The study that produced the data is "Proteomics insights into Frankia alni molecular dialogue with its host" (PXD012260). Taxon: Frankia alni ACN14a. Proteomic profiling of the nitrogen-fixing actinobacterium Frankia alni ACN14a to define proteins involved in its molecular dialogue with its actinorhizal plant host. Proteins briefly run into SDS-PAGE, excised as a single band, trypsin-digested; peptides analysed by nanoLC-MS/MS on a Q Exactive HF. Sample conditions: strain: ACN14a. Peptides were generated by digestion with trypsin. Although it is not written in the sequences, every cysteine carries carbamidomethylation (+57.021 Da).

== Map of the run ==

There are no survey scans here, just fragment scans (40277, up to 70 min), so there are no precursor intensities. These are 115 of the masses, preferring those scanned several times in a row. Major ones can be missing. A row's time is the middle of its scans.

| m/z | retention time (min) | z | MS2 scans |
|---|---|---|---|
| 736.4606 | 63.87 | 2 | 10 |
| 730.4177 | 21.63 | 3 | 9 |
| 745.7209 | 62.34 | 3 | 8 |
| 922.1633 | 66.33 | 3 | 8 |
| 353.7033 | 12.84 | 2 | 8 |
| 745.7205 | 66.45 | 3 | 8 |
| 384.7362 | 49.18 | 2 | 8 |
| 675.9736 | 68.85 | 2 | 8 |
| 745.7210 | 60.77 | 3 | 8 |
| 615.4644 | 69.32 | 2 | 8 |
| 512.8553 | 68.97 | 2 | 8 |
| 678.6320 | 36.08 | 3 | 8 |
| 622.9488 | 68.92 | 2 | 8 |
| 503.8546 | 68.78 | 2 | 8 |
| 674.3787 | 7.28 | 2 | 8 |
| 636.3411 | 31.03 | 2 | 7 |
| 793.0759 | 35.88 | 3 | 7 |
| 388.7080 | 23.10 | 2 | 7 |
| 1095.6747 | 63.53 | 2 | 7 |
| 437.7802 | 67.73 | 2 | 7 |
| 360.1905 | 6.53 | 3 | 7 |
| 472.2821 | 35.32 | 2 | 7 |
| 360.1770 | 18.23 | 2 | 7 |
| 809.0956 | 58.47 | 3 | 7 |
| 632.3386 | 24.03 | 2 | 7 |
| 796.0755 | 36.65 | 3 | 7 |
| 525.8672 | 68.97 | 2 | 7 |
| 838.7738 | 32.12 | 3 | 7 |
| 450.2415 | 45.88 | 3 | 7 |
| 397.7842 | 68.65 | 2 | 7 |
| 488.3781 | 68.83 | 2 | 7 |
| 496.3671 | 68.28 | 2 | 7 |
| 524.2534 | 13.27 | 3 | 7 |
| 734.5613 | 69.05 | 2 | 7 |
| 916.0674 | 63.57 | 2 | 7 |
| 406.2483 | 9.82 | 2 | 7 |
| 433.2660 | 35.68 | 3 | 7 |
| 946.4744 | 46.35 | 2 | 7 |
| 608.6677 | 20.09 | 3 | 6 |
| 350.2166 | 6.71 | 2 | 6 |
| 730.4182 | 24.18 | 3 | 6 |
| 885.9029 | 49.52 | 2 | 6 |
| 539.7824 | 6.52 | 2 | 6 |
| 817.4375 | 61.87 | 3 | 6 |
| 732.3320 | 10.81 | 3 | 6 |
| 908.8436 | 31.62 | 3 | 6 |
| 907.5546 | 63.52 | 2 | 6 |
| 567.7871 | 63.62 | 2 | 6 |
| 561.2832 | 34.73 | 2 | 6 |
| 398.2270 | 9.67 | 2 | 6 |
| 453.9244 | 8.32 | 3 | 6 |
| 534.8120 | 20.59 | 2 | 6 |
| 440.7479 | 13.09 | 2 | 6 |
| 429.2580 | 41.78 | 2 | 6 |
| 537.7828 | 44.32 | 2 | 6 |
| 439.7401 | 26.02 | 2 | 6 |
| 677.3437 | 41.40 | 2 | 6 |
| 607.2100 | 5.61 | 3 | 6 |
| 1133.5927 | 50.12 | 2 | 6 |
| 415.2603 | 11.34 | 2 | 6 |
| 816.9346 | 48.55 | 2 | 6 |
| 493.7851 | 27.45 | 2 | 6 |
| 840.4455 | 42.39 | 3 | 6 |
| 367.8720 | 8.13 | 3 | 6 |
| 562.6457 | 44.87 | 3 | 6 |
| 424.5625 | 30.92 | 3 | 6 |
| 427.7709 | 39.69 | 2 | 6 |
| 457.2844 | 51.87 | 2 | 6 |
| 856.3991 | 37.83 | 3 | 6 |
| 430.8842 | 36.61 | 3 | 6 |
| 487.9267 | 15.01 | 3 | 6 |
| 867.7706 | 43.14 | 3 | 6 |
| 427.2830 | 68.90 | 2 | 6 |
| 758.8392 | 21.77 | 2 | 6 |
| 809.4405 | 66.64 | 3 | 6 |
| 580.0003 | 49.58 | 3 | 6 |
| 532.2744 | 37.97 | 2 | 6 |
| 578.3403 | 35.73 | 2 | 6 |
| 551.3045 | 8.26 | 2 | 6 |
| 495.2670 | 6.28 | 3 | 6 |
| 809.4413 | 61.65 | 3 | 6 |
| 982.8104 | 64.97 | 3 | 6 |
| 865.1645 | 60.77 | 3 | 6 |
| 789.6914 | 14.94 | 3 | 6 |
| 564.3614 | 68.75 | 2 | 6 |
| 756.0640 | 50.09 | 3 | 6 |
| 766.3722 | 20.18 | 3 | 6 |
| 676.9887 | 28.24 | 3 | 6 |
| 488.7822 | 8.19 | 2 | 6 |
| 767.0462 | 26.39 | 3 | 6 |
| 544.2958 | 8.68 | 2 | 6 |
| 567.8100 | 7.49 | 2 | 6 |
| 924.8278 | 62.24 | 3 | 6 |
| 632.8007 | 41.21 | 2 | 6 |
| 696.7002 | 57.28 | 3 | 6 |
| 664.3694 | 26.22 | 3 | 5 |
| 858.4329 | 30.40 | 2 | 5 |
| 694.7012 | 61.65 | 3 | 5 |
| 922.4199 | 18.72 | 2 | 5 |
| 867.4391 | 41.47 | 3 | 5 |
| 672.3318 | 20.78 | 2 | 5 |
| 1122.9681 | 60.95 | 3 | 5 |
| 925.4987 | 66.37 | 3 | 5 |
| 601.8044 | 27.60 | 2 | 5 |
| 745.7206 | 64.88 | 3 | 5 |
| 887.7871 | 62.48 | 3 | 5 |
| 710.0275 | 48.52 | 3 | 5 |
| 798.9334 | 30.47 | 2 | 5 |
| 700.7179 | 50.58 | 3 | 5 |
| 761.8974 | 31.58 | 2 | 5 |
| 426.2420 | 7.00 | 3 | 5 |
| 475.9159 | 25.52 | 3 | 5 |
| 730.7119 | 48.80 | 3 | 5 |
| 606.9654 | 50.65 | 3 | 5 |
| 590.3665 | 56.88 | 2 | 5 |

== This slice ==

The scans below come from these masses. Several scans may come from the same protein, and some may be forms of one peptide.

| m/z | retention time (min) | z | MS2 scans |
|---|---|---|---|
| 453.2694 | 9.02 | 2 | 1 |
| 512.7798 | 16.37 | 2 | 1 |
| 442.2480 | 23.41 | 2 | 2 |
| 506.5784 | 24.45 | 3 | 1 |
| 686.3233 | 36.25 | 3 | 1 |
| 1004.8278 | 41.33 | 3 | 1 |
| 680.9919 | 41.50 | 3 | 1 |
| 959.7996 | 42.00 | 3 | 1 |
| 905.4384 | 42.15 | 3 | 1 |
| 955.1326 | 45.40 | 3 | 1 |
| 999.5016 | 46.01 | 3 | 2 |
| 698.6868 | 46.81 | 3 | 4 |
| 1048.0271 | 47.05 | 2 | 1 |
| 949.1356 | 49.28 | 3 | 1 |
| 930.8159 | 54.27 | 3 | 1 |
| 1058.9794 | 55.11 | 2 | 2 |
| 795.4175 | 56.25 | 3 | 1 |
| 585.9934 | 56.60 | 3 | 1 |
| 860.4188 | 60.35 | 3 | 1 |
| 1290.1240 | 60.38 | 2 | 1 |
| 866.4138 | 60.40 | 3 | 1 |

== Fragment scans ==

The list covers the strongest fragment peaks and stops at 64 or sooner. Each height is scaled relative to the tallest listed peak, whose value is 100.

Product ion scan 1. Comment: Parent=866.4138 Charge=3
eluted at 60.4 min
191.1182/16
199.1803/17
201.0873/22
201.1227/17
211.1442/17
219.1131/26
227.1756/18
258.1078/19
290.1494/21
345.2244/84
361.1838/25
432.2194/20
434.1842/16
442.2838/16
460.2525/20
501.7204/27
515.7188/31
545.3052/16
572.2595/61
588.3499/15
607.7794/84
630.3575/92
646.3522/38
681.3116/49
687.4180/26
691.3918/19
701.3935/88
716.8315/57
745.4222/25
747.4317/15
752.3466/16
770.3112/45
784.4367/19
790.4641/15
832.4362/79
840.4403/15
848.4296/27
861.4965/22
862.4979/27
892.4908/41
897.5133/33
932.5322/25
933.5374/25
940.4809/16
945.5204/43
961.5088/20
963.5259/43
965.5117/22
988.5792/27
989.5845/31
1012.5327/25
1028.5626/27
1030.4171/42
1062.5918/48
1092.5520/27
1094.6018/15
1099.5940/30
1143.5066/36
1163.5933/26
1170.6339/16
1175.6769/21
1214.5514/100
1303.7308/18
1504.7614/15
Peptide call: VPDPSCNPYLAFAAM[+15.9949]LMAGLDGIR via the M+2 peak
Certainty: 0.70
Other contenders: PVDPSCNPYLAFAAM[+15.9949]LMAGLDGIR via the M+2 peak, probability 0.15
The order of two neighbouring residues is in doubt.
What each peak is, taking the likeliest candidate:
y3	345.2244
y4	460.2525
y6	630.3575
y7	701.3935
y8	832.4362
y9	945.5204
y10	1092.5520
y11	1163.5933
b7	770.3112
b9	1030.4171
b10	1143.5066
b11	1214.5514
y10-CH4SO	1028.5626
y11-CH4SO	1099.5940
y12-CH4SO	1170.6339
internal AFA	290.1494

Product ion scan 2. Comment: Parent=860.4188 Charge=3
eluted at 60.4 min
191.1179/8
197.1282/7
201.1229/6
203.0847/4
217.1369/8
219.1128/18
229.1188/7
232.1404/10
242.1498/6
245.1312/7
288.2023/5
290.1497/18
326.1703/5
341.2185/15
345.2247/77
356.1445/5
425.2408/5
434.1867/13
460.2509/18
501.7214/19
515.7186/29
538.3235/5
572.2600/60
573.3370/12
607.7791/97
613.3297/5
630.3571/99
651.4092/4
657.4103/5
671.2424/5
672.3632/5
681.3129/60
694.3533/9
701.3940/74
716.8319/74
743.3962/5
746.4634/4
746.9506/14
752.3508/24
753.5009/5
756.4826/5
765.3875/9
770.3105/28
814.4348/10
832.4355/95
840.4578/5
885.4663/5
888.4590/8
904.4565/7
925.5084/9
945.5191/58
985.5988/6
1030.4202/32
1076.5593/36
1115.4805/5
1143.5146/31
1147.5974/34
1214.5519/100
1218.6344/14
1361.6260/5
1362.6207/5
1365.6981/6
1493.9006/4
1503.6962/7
Peptide call: VPDPSCNPYLAFAAMLMAGLDGIR
Certainty: 0.85
Other contenders: PVDPSCNPYLAFAAMLMAGLDGIR, probability 0.10
The order of two neighbouring residues is in doubt.
What each peak is, taking the likeliest candidate:
y2	288.2023
y3	345.2247
y4	460.2509
y5	573.3370
y6	630.3571
y7	701.3940
y8	832.4355
y9	945.5191
y10	1076.5593
y11	1147.5974
y12	1218.6344
y13	1365.6981
b2	197.1282
b7	770.3105
b10	1143.5146
b11	1214.5519
b12	1361.6260
b14	1503.6962
y6-NH3	613.3297
internal AF-CO	191.1179
internal LD-CO	201.1229
internal AM	203.0847
internal ML-CO	217.1369
internal AF	219.1128
internal LD	229.1188
internal AGL	242.1498
internal ML	245.1312
internal AFA	290.1497
internal PDPSCN	671.2424
b12 isotope	1362.6207

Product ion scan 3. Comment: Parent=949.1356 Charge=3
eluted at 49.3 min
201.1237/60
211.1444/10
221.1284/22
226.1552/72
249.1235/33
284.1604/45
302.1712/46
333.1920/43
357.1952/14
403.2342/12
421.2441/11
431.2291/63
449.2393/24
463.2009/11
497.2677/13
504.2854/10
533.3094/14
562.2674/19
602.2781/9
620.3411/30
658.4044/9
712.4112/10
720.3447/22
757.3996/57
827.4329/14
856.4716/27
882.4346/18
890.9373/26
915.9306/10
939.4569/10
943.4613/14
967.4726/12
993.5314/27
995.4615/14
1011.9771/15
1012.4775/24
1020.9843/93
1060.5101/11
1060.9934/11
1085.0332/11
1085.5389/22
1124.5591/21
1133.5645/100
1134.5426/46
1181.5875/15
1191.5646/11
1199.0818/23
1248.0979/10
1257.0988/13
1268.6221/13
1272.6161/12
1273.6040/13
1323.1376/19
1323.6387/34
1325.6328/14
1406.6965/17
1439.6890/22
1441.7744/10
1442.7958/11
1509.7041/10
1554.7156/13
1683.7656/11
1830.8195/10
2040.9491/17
Peptide call: TVTFMPKPLFEDNGSGMHVHSSLWK
Certainty: 0.99
What each peak is:
y2	333.1920
y4	533.3094
y5	620.3411
y6	757.3996
y7	856.4716
y8	993.5314
y8++	497.2677
y9	1124.5591
y10	1181.5875
y11	1268.6221
y12	1325.6328
y13	1439.6890
y13++	720.3447
y14	1554.7156
y15	1683.7656
y16	1830.8195
y18	2040.9491
y18++	1020.9843
y19++	1085.0332
y20++	1133.5645
y21++	1199.0818
y22++	1272.6161
y23++	1323.1376
b2	201.1237
b3	302.1712
b4	449.2393
b12	1406.6965
b18++	995.4615
b23++	1257.0988
y18-H2O++	1011.9771
y18-NH3++	1012.4775
b3-H2O	284.1604
b4-H2O	431.2291
b5-H2O	562.2674
b22-H2O++	1191.5646
b23-H2O++	1248.0979
a4	421.2441
precursor-NH3+++	943.4613
internal PL	211.1444
internal TF-CO	221.1284
internal PK	226.1552
internal TF	249.1235
internal MPK	357.1952
y19++ isotope	1085.5389
y23++ isotope	1323.6387

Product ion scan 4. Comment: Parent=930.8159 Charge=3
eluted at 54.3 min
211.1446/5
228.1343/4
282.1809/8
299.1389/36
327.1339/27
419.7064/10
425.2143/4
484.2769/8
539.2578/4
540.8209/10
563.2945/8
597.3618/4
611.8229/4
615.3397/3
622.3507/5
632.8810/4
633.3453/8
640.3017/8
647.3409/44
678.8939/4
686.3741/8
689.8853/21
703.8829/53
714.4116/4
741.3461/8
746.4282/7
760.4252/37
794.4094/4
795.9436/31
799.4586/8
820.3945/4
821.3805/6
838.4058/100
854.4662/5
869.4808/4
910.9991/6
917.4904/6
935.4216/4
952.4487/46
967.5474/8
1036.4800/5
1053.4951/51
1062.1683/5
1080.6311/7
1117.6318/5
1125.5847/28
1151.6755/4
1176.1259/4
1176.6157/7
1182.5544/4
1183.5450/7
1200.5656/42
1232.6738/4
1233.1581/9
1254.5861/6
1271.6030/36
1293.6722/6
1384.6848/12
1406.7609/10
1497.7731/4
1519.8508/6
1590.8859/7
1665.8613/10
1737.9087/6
Peptide call: YYIGGLLHHAPALLAFTNPTTNSYR
Certainty: 0.99
What each peak is:
y3	425.2143
y4	539.2578
y5	640.3017
y6	741.3461
y7	838.4058
y7++	419.7064
y8	952.4487
y9	1053.4951
y10	1200.5656
y11	1271.6030
y12	1384.6848
y13	1497.7731
y15	1665.8613
y22++	1176.1259
b2	327.1339
b8	917.4904
b10	1125.5847
b10++	563.2945
b11++	611.8229
b12	1293.6722
b12++	647.3409
b13	1406.7609
b13++	703.8829
b14	1519.8508
b14++	760.4252
b15	1590.8859
b15++	795.9436
b16++	869.4808
y7-H2O	820.3945
y7-NH3	821.3805
y8-NH3	935.4216
y10-H2O	1182.5544
y10-NH3	1183.5450
y11-NH3	1254.5861
b17-H2O++	910.9991
a2	299.1389
internal IGG	228.1343
internal PAL	282.1809

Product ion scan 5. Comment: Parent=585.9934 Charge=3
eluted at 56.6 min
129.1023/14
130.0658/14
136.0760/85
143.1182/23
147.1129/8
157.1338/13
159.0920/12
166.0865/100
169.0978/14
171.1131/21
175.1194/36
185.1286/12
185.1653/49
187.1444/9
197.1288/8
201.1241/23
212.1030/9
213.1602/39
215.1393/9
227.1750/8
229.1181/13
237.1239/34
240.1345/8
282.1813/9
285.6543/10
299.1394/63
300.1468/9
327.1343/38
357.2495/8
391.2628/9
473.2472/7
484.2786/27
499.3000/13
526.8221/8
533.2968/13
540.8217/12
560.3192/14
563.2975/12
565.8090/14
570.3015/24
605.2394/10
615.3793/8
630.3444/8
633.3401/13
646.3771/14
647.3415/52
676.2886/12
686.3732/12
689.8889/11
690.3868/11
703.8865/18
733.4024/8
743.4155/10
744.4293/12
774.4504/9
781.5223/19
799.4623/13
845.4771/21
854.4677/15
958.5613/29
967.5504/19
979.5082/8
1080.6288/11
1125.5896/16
Against scan 4, this peptide measures about 1034.47 Da lighter. Recurring here: that scan's b2, b10, b10++, b12++ and b13++.
Peptide call: YYIGGLLHHAPALLAF
Certainty: 0.80
Other contenders: anything else, probability 0.20
What each peak is:
y1	166.0865
y2	237.1239
b2	327.1343
b10	1125.5896
b10++	563.2975
b12++	647.3415
b13++	703.8865
a2	299.1394
internal APA	240.1345
internal PAL	282.1813
imm Y	136.0760

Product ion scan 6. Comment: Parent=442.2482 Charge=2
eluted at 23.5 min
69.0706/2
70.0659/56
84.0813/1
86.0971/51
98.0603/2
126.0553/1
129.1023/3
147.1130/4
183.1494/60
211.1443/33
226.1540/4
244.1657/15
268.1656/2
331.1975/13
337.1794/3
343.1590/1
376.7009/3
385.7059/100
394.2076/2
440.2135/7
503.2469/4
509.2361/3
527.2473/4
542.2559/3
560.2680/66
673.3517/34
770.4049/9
Peptide call: IPLGGDSPK
Certainty: 0.99
What each peak is:
y1	147.1130
y2	244.1657
y3	331.1975
y5	503.2469
y6	560.2680
y7	673.3517
y7++	337.1794
y8	770.4049
y8++	385.7059
b2	211.1443
y1-H2O	129.1023
y2-H2O	226.1540
y6-H2O	542.2559
y8-H2O++	376.7009
a2	183.1494
internal PLG	268.1656
internal LGGD	343.1590
internal PLGGD	440.2135
internal PLGGDS	527.2473
imm P	70.0659
imm K-NH3	84.0813
imm L/I	86.0971

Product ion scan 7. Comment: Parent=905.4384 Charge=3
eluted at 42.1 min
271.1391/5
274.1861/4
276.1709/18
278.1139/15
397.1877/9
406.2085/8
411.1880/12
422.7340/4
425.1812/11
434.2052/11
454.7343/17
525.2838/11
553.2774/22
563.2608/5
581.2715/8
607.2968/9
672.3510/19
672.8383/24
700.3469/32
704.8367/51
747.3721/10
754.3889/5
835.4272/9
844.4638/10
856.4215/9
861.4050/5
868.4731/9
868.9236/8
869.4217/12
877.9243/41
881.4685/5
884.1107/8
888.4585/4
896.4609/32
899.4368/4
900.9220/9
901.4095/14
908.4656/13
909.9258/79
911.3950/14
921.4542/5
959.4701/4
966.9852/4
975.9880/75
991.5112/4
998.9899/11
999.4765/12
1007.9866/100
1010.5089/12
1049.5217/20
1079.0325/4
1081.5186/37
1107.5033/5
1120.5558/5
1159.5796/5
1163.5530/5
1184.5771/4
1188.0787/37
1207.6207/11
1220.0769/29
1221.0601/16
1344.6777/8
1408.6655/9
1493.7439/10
Peptide call: FKGGYFPVPPTDHFTDLRSEM[+15.9949]TR
Certainty: 0.90
What each peak is:
y7	908.4656
y7++	454.7343
y11	1408.6655
y11++	704.8367
y14++	861.4050
y15++	909.9258
y17++	1007.9866
y18++	1081.5186
y22+++	856.4215
b2	276.1709
b5	553.2774
b6	700.3469
b8	896.4609
b21++	1220.0769
y7-CH4SO	844.4638
y7-CH4SO++	422.7340
y9-NH3	1107.5033
y11-CH4SO++	672.8383
y15-CH4SO++	877.9243
y15-H2O++	900.9220
y15-NH3++	901.4095
y17-CH4SO++	975.9880
y17-H2O++	998.9899
y17-NH3++	999.4765
y18-CH4SO++	1049.5217
a5	525.2838
a6	672.3510
a8	868.4731
precursor-CH4SO+++	884.1107
precursor-H2O+++	899.4368
internal GGY	278.1139
internal KGGY	406.2085
internal PPTD	411.1880
internal GGYF	425.1812

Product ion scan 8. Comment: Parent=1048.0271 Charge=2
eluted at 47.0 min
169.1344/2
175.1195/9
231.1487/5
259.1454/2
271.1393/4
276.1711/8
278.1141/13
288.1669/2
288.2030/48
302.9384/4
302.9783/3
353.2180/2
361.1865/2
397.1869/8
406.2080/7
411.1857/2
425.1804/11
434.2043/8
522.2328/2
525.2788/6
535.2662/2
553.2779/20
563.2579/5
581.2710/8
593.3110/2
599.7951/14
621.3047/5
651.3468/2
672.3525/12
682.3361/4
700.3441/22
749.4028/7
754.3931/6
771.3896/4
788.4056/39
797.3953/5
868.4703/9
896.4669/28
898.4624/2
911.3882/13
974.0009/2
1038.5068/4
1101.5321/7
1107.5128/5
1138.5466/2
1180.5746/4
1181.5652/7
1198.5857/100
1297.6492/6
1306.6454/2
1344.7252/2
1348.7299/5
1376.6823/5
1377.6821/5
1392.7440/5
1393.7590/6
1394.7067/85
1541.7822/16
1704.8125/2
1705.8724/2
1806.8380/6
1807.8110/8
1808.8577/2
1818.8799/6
Peptide call: FKGGYFPVPPTDHFTDLR via the M+1 peak
Certainty: 0.99
What each peak is:
y1	175.1195
y2	288.2030
y5	651.3468
y6	788.4056
y9	1101.5321
y10	1198.5857
y10++	599.7951
y11	1297.6492
y12	1394.7067
y13	1541.7822
y13++	771.3896
y16	1818.8799
y17++	974.0009
b2	276.1711
b5	553.2779
b6	700.3441
b7	797.3953
b8	896.4669
b12	1306.6454
b16	1806.8380
y10-H2O	1180.5746
y10-NH3	1181.5652
y12-H2O	1376.6823
y12-NH3	1377.6821
b2-NH3	259.1454
b5-H2O	535.2662
b6-H2O	682.3361
a5	525.2788
a6	672.3525
a8	868.4703
internal GGY	278.1141
internal KGGY	406.2080
internal PPTD	411.1857
internal GGYF	425.1804

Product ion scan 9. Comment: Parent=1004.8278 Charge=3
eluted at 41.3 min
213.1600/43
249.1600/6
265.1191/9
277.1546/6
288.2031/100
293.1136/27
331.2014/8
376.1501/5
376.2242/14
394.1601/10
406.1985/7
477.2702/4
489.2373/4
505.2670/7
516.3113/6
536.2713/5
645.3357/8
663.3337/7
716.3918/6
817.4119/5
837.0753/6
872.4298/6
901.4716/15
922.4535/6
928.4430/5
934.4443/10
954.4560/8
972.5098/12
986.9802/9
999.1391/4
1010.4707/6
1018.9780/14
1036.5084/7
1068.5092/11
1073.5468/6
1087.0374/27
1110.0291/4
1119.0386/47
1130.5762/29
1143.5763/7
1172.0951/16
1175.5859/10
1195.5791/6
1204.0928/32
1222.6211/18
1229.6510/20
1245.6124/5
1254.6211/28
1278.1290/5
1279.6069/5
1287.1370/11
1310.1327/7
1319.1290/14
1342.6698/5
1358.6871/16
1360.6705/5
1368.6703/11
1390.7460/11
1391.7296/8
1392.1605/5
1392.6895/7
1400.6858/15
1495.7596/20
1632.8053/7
Peptide call: VLYETGITVEM[+15.9949]QHHEVGTAGQAEIDIR
Certainty: 0.99
What each peak is:
y2	288.2031
y4	516.3113
y6	716.3918
y8	901.4716
y9	972.5098
y10	1073.5468
y11	1130.5762
y12	1229.6510
y13	1358.6871
y14	1495.7596
y15	1632.8053
y17++	954.4560
y18++	1018.9780
y19++	1068.5092
y20++	1119.0386
y21++	1175.5859
y22++	1204.0928
y23++	1254.6211
y24++	1319.1290
y25++	1400.6858
b2	213.1600
b3	376.2242
b4	505.2670
b6	663.3337
y16-NH3++	872.4298
y17-CH4SO++	922.4535
y18-CH4SO++	986.9802
y18-NH3++	1010.4707
y19-CH4SO++	1036.5084
y20-CH4SO++	1087.0374
y20-H2O++	1110.0291
y21-CH4SO++	1143.5763
y22-CH4SO++	1172.0951
y22-NH3++	1195.5791
y23-H2O++	1245.6124
y24-CH4SO++	1287.1370
y24-H2O++	1310.1327
y25-CH4SO++	1368.6703
y25-NH3++	1392.1605
b6-H2O	645.3357
a4	477.2702
precursor-NH3+++	999.1391
internal LY-CO	249.1600
internal YE-CO	265.1191
internal LY	277.1546
internal YE	293.1136
internal YET-H2O	376.1501
internal YET	394.1601
internal LYE	406.1985

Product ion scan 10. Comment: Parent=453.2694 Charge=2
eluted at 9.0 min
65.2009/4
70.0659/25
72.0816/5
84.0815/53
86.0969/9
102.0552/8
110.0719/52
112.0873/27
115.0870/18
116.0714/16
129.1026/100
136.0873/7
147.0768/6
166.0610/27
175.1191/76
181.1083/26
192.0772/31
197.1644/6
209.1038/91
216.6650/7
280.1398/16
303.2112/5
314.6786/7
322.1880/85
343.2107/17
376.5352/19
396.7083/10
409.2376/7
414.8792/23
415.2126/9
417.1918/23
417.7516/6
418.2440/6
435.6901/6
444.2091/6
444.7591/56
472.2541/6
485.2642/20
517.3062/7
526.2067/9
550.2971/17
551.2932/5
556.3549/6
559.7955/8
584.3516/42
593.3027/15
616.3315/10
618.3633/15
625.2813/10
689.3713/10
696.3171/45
Peptide call: AKRVEFR
Certainty: 0.50
Other contenders: anything else, probability 0.50
What each peak is:
y1	175.1191
y2	322.1880
y4	550.2971
y6++	417.7516
b5	584.3516
y5-NH3	689.3713
y6-NH3++	409.2376
a5	556.3549
precursor-NH3++	444.7591
imm V	72.0816
imm K-NH3	84.0815
imm E	102.0552
imm R-NH3	112.0873

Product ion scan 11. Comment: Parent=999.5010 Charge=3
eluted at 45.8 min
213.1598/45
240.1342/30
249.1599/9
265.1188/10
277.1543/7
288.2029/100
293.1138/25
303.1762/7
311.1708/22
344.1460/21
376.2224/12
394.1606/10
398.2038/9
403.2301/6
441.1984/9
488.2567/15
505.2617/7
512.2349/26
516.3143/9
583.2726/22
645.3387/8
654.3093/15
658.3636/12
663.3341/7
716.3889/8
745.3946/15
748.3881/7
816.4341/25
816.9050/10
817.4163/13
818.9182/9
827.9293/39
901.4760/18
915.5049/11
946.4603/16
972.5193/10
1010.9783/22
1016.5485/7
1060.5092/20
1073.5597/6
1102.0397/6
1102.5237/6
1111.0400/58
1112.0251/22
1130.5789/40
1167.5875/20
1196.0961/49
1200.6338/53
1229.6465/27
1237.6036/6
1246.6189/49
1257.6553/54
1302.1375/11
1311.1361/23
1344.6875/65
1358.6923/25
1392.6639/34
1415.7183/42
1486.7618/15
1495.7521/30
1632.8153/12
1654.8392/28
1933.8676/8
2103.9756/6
Compared with scan 9, this peptide measures about 15.98 Da lighter. Shared peaks include that scan's y8, y9, y10, y11, y12, y13, y14 and y15. Shifted by that mass, divided by the ion's charge: that scan's y17++ to 946.4603, y18++ to 1010.9783, y19++ to 1060.5092, y20++ to 1111.0400, y21++ to 1167.5875.
Peptide call: VLYETGITVEMQHHEVGTAGQAEIDIR
Certainty: 0.99
What each peak is:
y2	288.2029
y3	403.2301
y4	516.3143
y6	716.3889
y8	901.4760
y9	972.5193
y10	1073.5597
y11	1130.5789
y12	1229.6465
y13	1358.6923
y14	1495.7521
y14++	748.3881
y15	1632.8153
y15++	816.9050
y17++	946.4603
y18++	1010.9783
y19++	1060.5092
y20++	1111.0400
y21++	1167.5875
y22++	1196.0961
y23++	1246.6189
y24++	1311.1361
y25++	1392.6639
b2	213.1598
b3	376.2224
b4	505.2617
b6	663.3341
y20-H2O++	1102.0397
y20-NH3++	1102.5237
y23-H2O++	1237.6036
y24-H2O++	1302.1375
internal LY-CO	249.1599
internal YE-CO	265.1188
internal LY	277.1543
internal YE	293.1138
internal YET	394.1606

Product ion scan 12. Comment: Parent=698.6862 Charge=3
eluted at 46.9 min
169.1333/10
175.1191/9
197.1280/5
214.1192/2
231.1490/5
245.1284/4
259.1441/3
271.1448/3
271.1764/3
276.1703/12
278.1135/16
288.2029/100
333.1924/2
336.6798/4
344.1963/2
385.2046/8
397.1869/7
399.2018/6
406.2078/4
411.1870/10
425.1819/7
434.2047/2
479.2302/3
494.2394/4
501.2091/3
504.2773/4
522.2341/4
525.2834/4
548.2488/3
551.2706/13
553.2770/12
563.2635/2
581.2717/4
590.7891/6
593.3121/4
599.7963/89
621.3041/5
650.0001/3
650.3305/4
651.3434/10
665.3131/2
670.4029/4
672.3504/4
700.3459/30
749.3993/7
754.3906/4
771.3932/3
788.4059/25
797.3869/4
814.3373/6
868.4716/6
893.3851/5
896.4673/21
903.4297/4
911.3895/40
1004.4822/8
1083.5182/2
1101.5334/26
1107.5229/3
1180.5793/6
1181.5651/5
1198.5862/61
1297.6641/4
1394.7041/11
Against scan 7, this peptide measures about 620.26 Da lighter. Shared peaks include scan 7's b2, b5, b6 and b8. Shifted by that mass, divided by the ion's charge: scan 7's y7 to 288.2029 (y2 here), y11 to 788.4059 (y6 here), y14++ to 551.2706 (y9++ here), y15++ to 599.7963 (y10++ here), y18++ to 771.3932 (y13++ here).
Peptide call: FKGGYFPVPPTDHFTDLR
Certainty: 0.99
What each peak is:
y1	175.1191
y2	288.2029
y4	504.2773
y5	651.3434
y6	788.4059
y7	903.4297
y8	1004.4822
y9	1101.5334
y9++	551.2706
y10	1198.5862
y10++	599.7963
y11	1297.6641
y12	1394.7041
y13++	771.3932
b2	276.1703
b3	333.1924
b5	553.2770
b6	700.3459
b7++	399.2018
b8	896.4673
y2-NH3	271.1764
y9-H2O	1083.5182
y10-H2O	1180.5793
y10-NH3	1181.5651
y10-H2O++	590.7891
b2-NH3	259.1441
a5	525.2834
a6	672.3504
a8	868.4716
internal PV-CO	169.1333
internal PV	197.1280
internal FP	245.1284
internal GGY	278.1135
internal FPV	344.1963
internal KGGY	406.2078
internal PPTD	411.1870
internal GGYF	425.1819
internal TDHF	501.2091
internal PPTDH	548.2488

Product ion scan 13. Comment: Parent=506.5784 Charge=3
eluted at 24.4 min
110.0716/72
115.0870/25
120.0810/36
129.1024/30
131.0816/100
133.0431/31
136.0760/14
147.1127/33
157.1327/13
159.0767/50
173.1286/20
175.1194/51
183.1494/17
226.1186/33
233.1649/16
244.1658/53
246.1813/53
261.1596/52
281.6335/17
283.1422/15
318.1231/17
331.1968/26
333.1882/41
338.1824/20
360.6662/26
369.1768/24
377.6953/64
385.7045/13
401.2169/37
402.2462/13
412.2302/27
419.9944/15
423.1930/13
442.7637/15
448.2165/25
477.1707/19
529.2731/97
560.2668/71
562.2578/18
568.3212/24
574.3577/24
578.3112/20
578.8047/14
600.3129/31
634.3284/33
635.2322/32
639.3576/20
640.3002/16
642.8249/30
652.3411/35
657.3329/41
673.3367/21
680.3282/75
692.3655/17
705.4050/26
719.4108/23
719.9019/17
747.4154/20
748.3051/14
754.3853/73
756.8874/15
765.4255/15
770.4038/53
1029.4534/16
Relative to scan 6, the neutral mass is about 634.23 Da heavier. Recurring here: scan 6's y1, y2, y3, y6, y8 and y8++.
Peptide call: SACCRIPLGGDSPK
Certainty: 0.99
What each peak is:
y1	147.1127
y2	244.1658
y3	331.1968
y6	560.2668
y8	770.4038
y8++	385.7045
y11++	600.3129
y12++	680.3282
b2	159.0767
b5	635.2322
b5++	318.1231
b7++	423.1930
y1-H2O	129.1024
a2	131.0816
internal CCR	477.1707
imm C(cam)	133.0431
Likely interfering peptide: VTHLNSLPQGAPER, 3+, precursor 506.94. Ions: y1 175.1194, b3 338.1824, y3 401.2169, y5 529.2731, b6 652.3411, y6 657.3329, y7 754.3853, b7 765.4255

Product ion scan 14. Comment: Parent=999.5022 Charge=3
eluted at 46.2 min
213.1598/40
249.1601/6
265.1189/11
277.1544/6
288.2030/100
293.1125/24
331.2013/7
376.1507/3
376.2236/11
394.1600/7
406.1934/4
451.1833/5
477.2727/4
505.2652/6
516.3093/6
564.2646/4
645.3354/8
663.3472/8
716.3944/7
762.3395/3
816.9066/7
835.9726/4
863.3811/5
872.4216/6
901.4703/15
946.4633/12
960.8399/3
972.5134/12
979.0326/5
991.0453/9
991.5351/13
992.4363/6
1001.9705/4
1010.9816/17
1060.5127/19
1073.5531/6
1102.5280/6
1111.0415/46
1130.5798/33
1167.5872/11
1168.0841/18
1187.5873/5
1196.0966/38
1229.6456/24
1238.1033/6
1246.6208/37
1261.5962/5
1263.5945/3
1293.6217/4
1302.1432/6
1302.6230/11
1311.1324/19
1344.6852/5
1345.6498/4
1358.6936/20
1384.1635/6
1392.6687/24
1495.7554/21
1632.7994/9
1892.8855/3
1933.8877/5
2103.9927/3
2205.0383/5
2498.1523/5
Same precursor as scan 11 and at about the same time. Recurring here: that scan's y18++, y19++, y20++, y21++, y22++, y23++, y24++ and y25++.
Peptide call: VLYETGITVEMQHHEVGTAGQAEIDIR
Certainty: 0.99
What each peak is:
y2	288.2030
y4	516.3093
y6	716.3944
y8	901.4703
y9	972.5134
y10	1073.5531
y11	1130.5798
y12	1229.6456
y13	1358.6936
y14	1495.7554
y15	1632.7994
y15++	816.9066
y17++	946.4633
y18++	1010.9816
y19++	1060.5127
y20++	1111.0415
y21++	1167.5872
y22++	1196.0966
y23++	1246.6208
y24++	1311.1324
y25++	1392.6687
b2	213.1598
b3	376.2236
b4	505.2652
b6	663.3472
y16-NH3++	872.4216
y18-H2O++	1001.9705
y20-NH3++	1102.5280
y22-NH3++	1187.5873
y23-NH3++	1238.1033
y24-H2O++	1302.1432
y24-NH3++	1302.6230
y25-NH3++	1384.1635
b6-H2O	645.3354
a4	477.2727
internal LY-CO	249.1601
internal YE-CO	265.1189
internal LY	277.1544
internal YE	293.1125
internal YET-H2O	376.1507
internal YET	394.1600
internal YETG	451.1833
y21++ isotope	1168.0841

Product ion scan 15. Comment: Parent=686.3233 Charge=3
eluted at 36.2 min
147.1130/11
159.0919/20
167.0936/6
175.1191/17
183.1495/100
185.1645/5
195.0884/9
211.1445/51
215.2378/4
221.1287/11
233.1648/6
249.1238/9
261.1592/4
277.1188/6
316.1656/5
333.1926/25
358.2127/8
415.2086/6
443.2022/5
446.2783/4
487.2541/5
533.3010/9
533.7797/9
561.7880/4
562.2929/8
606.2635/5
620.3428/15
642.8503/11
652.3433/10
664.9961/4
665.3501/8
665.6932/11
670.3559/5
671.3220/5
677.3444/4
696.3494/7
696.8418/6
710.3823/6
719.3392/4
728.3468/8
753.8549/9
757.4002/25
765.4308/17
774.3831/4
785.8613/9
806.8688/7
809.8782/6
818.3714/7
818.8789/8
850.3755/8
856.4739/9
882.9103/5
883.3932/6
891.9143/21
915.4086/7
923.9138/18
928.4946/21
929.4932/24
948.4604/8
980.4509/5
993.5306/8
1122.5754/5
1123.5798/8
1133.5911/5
Against scan 3, this peptide measures about 788.44 Da lighter. Recurring here: that scan's y2, y4, y5, y6, y7 and y8.
Peptide call: PLFEDNGSGM[+15.9949]HVHSSLWK
Certainty: 0.99
What each peak is:
y1	147.1130
y2	333.1926
y3	446.2783
y4	533.3010
y5	620.3428
y6	757.4002
y7	856.4739
y8	993.5306
y12++	671.3220
y13++	728.3468
y14++	785.8613
y15++	850.3755
y16++	923.9138
y17++	980.4509
b2	211.1445
b3	358.2127
b4	487.2541
y2-NH3	316.1656
y9-H2O++	561.7880
y10-CH4SO	1133.5911
y13-CH4SO++	696.3494
y13-H2O++	719.3392
y14-CH4SO++	753.8549
y16-CH4SO++	891.9143
y16-NH3++	915.4086
y17-CH4SO++	948.4604
a2	183.1495
precursor-CH4SO+++	664.9961
internal LF-CO	233.1648
internal FE-CO	249.1238
internal LF	261.1592
internal FE	277.1188
imm W	159.0919

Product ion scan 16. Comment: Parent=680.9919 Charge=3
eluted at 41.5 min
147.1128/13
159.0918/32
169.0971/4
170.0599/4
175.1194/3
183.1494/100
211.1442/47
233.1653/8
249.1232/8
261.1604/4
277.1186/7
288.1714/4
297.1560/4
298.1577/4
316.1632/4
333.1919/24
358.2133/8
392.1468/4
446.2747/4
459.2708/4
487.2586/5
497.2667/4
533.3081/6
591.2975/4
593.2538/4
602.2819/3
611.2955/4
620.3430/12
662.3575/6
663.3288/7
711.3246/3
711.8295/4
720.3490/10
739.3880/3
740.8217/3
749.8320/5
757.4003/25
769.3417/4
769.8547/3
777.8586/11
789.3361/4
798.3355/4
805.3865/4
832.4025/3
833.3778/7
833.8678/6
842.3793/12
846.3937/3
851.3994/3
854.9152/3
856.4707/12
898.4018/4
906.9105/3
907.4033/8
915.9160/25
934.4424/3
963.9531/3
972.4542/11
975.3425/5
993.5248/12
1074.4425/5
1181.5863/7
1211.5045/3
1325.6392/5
Relative to scan 15, this peptide measures about 15.99 Da lighter. Shared peaks include that scan's y1, y2, y3, y4, y5, y6, y7 and y8. Shifted by that mass, divided by the ion's charge: that scan's y12++ to 663.3288, y13++ to 720.3490, y14++ to 777.8586, y15++ to 842.3793, y16++ to 915.9160.
Peptide call: PLFEDNGSGMHVHSSLWK
Certainty: 0.99
What each peak is:
y1	147.1128
y2	333.1919
y3	446.2747
y4	533.3081
y5	620.3430
y6	757.4003
y7	856.4707
y8	993.5248
y8++	497.2667
y10	1181.5863
y10++	591.2975
y12	1325.6392
y12++	663.3288
y13++	720.3490
y14++	777.8586
y15++	842.3793
y16++	915.9160
y17++	972.4542
b2	211.1442
b3	358.2133
b4	487.2586
b5	602.2819
b11++	593.2538
b13++	711.3246
y2-NH3	316.1632
y6-H2O	739.3880
y13-NH3++	711.8295
y14-NH3++	769.3417
y15-H2O++	833.3778
y15-NH3++	833.8678
y16-H2O++	906.9105
y16-NH3++	907.4033
y17-NH3++	963.9531
b15-H2O++	789.3361
a2	183.1494
internal LF-CO	233.1653
internal FE-CO	249.1232
internal LF	261.1604
internal FE	277.1186
internal FED	392.1468
imm W	159.0918

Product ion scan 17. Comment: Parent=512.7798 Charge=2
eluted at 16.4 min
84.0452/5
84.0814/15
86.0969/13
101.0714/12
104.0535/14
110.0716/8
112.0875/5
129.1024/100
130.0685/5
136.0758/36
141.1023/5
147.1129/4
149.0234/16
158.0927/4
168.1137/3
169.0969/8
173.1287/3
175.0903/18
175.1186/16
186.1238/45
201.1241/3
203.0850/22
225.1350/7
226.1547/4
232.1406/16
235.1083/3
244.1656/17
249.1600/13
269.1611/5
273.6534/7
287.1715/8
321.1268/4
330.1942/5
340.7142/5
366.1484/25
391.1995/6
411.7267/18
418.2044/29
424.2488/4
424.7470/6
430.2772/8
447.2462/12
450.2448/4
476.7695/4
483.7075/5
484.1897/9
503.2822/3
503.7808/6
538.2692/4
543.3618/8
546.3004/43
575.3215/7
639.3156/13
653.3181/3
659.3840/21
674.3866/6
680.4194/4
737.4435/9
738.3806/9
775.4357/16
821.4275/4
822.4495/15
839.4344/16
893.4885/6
Peptide call: GKTVTFM[+15.9949]PK
Certainty: 0.99
What each peak is:
y1	147.1129
y2	244.1656
y3	391.1995
y4	538.2692
y5	639.3156
y6	738.3806
y7	839.4344
b2	186.1238
b3	287.1715
y1-H2O	129.1024
y2-H2O	226.1547
y5-CH4SO	575.3215
y6-CH4SO	674.3866
y7-CH4SO	775.4357
y7-H2O	821.4275
b2-H2O	168.1137
b2-NH3	169.0969
b3-H2O	269.1611
imm K-NH3	84.0814
imm M	104.0535

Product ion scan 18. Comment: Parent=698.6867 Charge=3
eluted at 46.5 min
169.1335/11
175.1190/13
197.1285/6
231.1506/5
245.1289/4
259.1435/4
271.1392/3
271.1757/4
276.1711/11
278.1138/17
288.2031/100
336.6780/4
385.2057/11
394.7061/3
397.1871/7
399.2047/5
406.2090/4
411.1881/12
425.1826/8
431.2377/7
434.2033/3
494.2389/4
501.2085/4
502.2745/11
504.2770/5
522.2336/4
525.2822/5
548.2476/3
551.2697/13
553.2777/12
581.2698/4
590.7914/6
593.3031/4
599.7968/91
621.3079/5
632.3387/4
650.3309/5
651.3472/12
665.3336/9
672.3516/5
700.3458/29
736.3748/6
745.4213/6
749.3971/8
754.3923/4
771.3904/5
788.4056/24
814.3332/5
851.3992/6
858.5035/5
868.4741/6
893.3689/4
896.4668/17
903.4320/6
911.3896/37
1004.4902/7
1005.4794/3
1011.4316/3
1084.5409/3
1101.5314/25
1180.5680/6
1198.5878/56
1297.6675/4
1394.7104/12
Same precursor as scan 12 and at about the same time. Recurring here: scan 12's y6, y7, y9, y9++, y10, y10++, y12 and y13++.
Peptide call: FKGGYFPVPPTDHFTDLR
Certainty: 0.99
What each peak is:
y1	175.1190
y2	288.2031
y4	504.2770
y5	651.3472
y6	788.4056
y6++	394.7061
y7	903.4320
y9	1101.5314
y9++	551.2697
y10	1198.5878
y10++	599.7968
y12	1394.7104
y13++	771.3904
b2	276.1711
b5	553.2777
b6	700.3458
b7++	399.2047
b8	896.4668
y2-NH3	271.1757
y10-H2O	1180.5680
y10-H2O++	590.7914
b2-NH3	259.1435
a5	525.2822
a6	672.3516
a8	868.4741
internal PV-CO	169.1335
internal PV	197.1285
internal FP	245.1289
internal GGY	278.1138
internal KGGY	406.2090
internal PPTD	411.1881
internal GGYF	425.1826
internal TDHF	501.2085
internal PPTDH	548.2476

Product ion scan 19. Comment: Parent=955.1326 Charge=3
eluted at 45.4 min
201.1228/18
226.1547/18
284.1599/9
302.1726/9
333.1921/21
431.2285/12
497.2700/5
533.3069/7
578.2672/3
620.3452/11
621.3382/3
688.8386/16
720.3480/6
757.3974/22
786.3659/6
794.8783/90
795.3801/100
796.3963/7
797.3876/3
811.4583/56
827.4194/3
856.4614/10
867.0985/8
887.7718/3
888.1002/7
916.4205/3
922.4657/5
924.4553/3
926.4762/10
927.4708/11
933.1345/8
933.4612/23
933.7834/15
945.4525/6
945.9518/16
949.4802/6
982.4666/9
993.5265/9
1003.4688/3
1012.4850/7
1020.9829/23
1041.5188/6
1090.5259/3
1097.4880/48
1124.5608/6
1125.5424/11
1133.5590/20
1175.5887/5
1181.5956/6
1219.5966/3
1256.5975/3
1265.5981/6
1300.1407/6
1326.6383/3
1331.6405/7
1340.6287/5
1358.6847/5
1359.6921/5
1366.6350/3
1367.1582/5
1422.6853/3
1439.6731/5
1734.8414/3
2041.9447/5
Peptide call: TVTFM[+15.9949]PKPLFEDNGSGMHVHSSLWK via the M+2 peak
Certainty: 0.99
What each peak is:
y2	333.1921
y4	533.3069
y5	620.3452
y6	757.3974
y7	856.4614
y8	993.5265
y8++	497.2700
y9	1124.5608
y10	1181.5956
y13	1439.6731
y13++	720.3480
y18++	1020.9829
y20++	1133.5590
b2	201.1228
b3	302.1726
b12	1422.6853
b14++	797.3876
b18++	1003.4688
y18-NH3++	1012.4850
b3-H2O	284.1599
b4-H2O	431.2285
b5-H2O	578.2672
b23-NH3++	1256.5975
precursor-CH4SO+++	933.1345
precursor-CH4SO+++ isotope	933.4612

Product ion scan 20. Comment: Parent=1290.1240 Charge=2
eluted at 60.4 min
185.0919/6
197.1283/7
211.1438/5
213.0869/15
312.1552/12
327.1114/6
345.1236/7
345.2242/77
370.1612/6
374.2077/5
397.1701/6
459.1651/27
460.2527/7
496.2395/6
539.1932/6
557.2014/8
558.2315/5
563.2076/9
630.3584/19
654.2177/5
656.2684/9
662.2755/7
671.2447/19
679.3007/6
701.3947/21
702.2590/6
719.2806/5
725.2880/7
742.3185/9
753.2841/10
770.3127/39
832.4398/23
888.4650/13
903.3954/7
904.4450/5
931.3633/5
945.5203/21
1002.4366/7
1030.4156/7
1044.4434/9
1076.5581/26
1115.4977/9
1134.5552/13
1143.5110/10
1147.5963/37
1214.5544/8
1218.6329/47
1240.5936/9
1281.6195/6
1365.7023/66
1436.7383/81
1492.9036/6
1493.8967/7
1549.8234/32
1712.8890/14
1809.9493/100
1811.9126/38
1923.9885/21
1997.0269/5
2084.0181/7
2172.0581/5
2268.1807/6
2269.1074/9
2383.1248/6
The same neutral mass as scan 2, in a different charge state and at about the same time. The peaks in common include scan 2's y6, y7, y8, y9, y10, y11, y12 and y13.
Peptide call: VPDPSCNPYLAFAAMLMAGLDGIR
Certainty: 0.99
What each peak is:
y3	345.2242
y4	460.2527
y6	630.3584
y7	701.3947
y8	832.4398
y9	945.5203
y10	1076.5581
y11	1147.5963
y12	1218.6329
y13	1365.7023
y14	1436.7383
y15	1549.8234
y16	1712.8890
y17	1809.9493
y18	1923.9885
y19	2084.0181
y21++	1134.5552
y22	2383.1248
y23++	1240.5936
b2	197.1283
b3	312.1552
b5	496.2395
b6	656.2684
b7	770.3127
b10	1143.5110
b11	1214.5544
b7-NH3	753.2841
a7	742.3185
precursor-NH3++	1281.6195
internal PS	185.0919
internal PD	213.0869
internal PSC-H2O	327.1114
internal PSC	345.1236
internal PYL	374.2077
internal PDPS	397.1701
internal PSCN	459.1651
internal PDPSC	557.2014
internal PDPSCN	671.2447
internal PSCNPY	719.2806

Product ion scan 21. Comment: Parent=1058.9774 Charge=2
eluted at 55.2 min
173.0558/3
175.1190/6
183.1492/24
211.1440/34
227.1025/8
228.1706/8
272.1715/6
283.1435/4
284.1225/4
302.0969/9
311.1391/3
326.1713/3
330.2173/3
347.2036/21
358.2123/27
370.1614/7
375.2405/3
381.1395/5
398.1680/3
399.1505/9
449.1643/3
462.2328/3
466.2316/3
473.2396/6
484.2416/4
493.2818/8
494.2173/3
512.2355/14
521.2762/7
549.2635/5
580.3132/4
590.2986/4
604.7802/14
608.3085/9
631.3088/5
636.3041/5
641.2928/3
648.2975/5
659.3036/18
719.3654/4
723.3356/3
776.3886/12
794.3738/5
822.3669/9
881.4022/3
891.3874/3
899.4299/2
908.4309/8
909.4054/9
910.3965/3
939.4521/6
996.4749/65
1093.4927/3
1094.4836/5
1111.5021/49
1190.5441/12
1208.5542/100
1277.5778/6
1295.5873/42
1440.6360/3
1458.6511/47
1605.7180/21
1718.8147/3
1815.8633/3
Peptide call: DGEPLFYSPN[+0.9840]GYGGLSDTAR
Certainty: 0.99
What each peak is:
y1	175.1190
y3	347.2036
y4	462.2328
y5	549.2635
y7	719.3654
y8	776.3886
y9	939.4521
y10	996.4749
y11	1111.5021
y12	1208.5542
y12++	604.7802
y13	1295.5873
y13++	648.2975
y14	1458.6511
y15	1605.7180
y16	1718.8147
y17	1815.8633
y17++	908.4309
b2	173.0558
b3	302.0969
b4	399.1505
b5	512.2355
b6	659.3036
b7	822.3669
b8	909.4054
y11-H2O	1093.4927
y11-NH3	1094.4836
y12-H2O	1190.5441
y13-H2O	1277.5778
y14-H2O	1440.6360
y17-H2O++	899.4299
b4-H2O	381.1395
b6-H2O	641.2928
b8-H2O	891.3874
a5	484.2416
a6	631.3088
a7	794.3738
a8	881.4022
internal PL-CO	183.1492
internal PL	211.1440
internal EP	227.1025
internal FY-CO	283.1435
internal GEP	284.1225
internal FY	311.1391
internal PLF	358.2123
internal FYS	398.1680
internal PLFY	521.2762
internal PLFYS	608.3085

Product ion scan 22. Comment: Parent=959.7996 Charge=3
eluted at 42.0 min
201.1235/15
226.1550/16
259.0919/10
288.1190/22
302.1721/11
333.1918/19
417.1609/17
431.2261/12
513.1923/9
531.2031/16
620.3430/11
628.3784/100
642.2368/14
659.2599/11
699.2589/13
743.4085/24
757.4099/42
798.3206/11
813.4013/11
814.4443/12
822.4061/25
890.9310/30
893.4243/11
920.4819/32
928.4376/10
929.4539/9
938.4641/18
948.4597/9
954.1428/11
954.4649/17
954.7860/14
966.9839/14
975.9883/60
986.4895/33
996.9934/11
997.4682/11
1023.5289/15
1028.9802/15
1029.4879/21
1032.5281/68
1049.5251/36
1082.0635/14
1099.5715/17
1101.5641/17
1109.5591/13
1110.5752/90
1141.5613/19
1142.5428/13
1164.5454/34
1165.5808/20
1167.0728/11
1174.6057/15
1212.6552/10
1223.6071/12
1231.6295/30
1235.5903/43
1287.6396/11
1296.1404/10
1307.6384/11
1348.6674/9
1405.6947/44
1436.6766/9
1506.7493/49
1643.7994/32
Against scan 3, this peptide measures about 31.99 Da heavier. The peaks in common include that scan's b2, b3, y2, y5 and y6.
Peptide call: TVTFM[+15.9949]PKPLFEDNGSGM[+15.9949]HVHSSLWK
Certainty: 0.90
What each peak is:
y2	333.1918
y5	620.3430
y6	757.4099
y18++	1028.9802
y20++	1141.5613
b2	201.1235
b3	302.1721
y20-CH4SO++	1109.5591
b4-H2O	431.2261
b12-NH3	1405.6947
b21-NH3++	1164.5454
precursor-CH4SO+++	938.4641
y18++ isotope	1029.4879
Likely interfering peptide: TGEENQGVIGLHHTGLADEYEPGLSVR, 3+, precursor 960.14. Ions: b3 288.1190, b4 417.1609, b5 531.2031, y6 628.3784, y8 920.4819, b9 928.4376, y9 1049.5251, y11 1235.5903, y14 1506.7493, y15 1643.7994

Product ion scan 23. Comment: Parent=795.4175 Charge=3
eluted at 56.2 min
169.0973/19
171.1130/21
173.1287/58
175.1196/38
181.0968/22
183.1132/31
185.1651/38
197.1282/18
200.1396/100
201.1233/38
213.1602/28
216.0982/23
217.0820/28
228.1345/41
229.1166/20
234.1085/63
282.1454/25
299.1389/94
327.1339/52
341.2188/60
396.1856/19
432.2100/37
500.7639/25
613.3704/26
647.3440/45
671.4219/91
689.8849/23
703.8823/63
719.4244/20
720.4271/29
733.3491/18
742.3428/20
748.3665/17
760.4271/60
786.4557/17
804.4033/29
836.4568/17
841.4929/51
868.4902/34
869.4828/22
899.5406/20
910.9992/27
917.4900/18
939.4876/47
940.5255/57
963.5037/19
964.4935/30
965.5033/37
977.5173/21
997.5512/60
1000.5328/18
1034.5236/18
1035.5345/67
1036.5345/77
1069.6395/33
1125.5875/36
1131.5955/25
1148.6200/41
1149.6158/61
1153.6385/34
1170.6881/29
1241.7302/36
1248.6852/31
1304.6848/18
Against scan 4, the neutral mass is about 406.20 Da lighter. Recurring here: scan 4's b2, b8, b10, b12++, b13++, b14++ and b16++. Moved by the same mass: scan 4's y5 to 234.1085 (y2 here), y7 to 432.2100 (y4 here).
Peptide call: YYIGGLLHHAPALLAFTNPTTN
Certainty: 0.90
What each peak is:
y2	234.1085
y4	432.2100
b2	327.1339
b8	917.4900
b10	1125.5875
b12++	647.3440
b13++	703.8823
b14++	760.4271
b16++	869.4828
y2-H2O	216.0982
y2-NH3	217.0820
y19-NH3++	964.4935
b9-H2O	1036.5345
b17-H2O++	910.9992
a2	299.1389
internal IGG	228.1345
internal IGGL	341.2188
internal PALLAF	613.3704

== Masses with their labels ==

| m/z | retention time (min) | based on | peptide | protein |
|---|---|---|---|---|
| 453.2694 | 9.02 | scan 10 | AKRVEFR (uncertain) | glnA, if the peptide is right |
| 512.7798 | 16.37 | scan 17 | GKTVTFM[+15.9949]PK | glnA |
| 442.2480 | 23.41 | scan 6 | IPLGGDSPK | glnA |
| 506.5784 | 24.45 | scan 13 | SACCRIPLGGDSPK | glnA |
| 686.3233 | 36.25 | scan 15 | PLFEDNGSGM[+15.9949]HVHSSLWK | glnA |
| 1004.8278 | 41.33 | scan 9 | VLYETGITVEM[+15.9949]QHHEVGTAGQAEIDIR | glnA |
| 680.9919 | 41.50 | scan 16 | PLFEDNGSGMHVHSSLWK | glnA |
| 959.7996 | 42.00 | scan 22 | TVTFM[+15.9949]PKPLFEDNGSGM[+15.9949]HVHSSLWK | glnA |
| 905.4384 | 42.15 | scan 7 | FKGGYFPVPPTDHFTDLRSEM[+15.9949]TR | glnA |
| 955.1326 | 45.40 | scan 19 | TVTFM[+15.9949]PKPLFEDNGSGMHVHSSLWK via the M+2 peak | glnA |
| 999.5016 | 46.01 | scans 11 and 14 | VLYETGITVEMQHHEVGTAGQAEIDIR | glnA |
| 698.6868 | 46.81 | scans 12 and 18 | FKGGYFPVPPTDHFTDLR | glnA |
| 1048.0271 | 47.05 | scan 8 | FKGGYFPVPPTDHFTDLR via the M+1 peak | glnA |
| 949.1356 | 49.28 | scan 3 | TVTFMPKPLFEDNGSGMHVHSSLWK | glnA |
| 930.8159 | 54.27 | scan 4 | YYIGGLLHHAPALLAFTNPTTNSYR | glnA |
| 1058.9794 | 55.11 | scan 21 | DGEPLFYSPN[+0.9840]GYGGLSDTAR | glnA |
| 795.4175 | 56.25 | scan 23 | YYIGGLLHHAPALLAFTNPTTN | glnA |
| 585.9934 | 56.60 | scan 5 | YYIGGLLHHAPALLAF (uncertain) | glnA, if the peptide is right |
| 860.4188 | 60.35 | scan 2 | VPDPSCNPYLAFAAMLMAGLDGIR | glnA |
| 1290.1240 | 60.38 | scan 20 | VPDPSCNPYLAFAAMLMAGLDGIR | glnA |
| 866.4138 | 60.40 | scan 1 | VPDPSCNPYLAFAAM[+15.9949]LMAGLDGIR via the M+2 peak (uncertain) | glnA, if the peptide is right |

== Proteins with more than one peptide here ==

- Scans 2, 3, 4, 6, 7, 8, 9, 11, 12, 13, 14, 15, 16, 17, 18, 19, 20, 21, 22 and 23: 12 peptides of Glutamine synthetase (glnA, Q0RFE4). These scans cover residues 178-227, 253-324, 344-357 and 365-388 of its 474 residues. Scans 1, 5 and 10 may belong here too.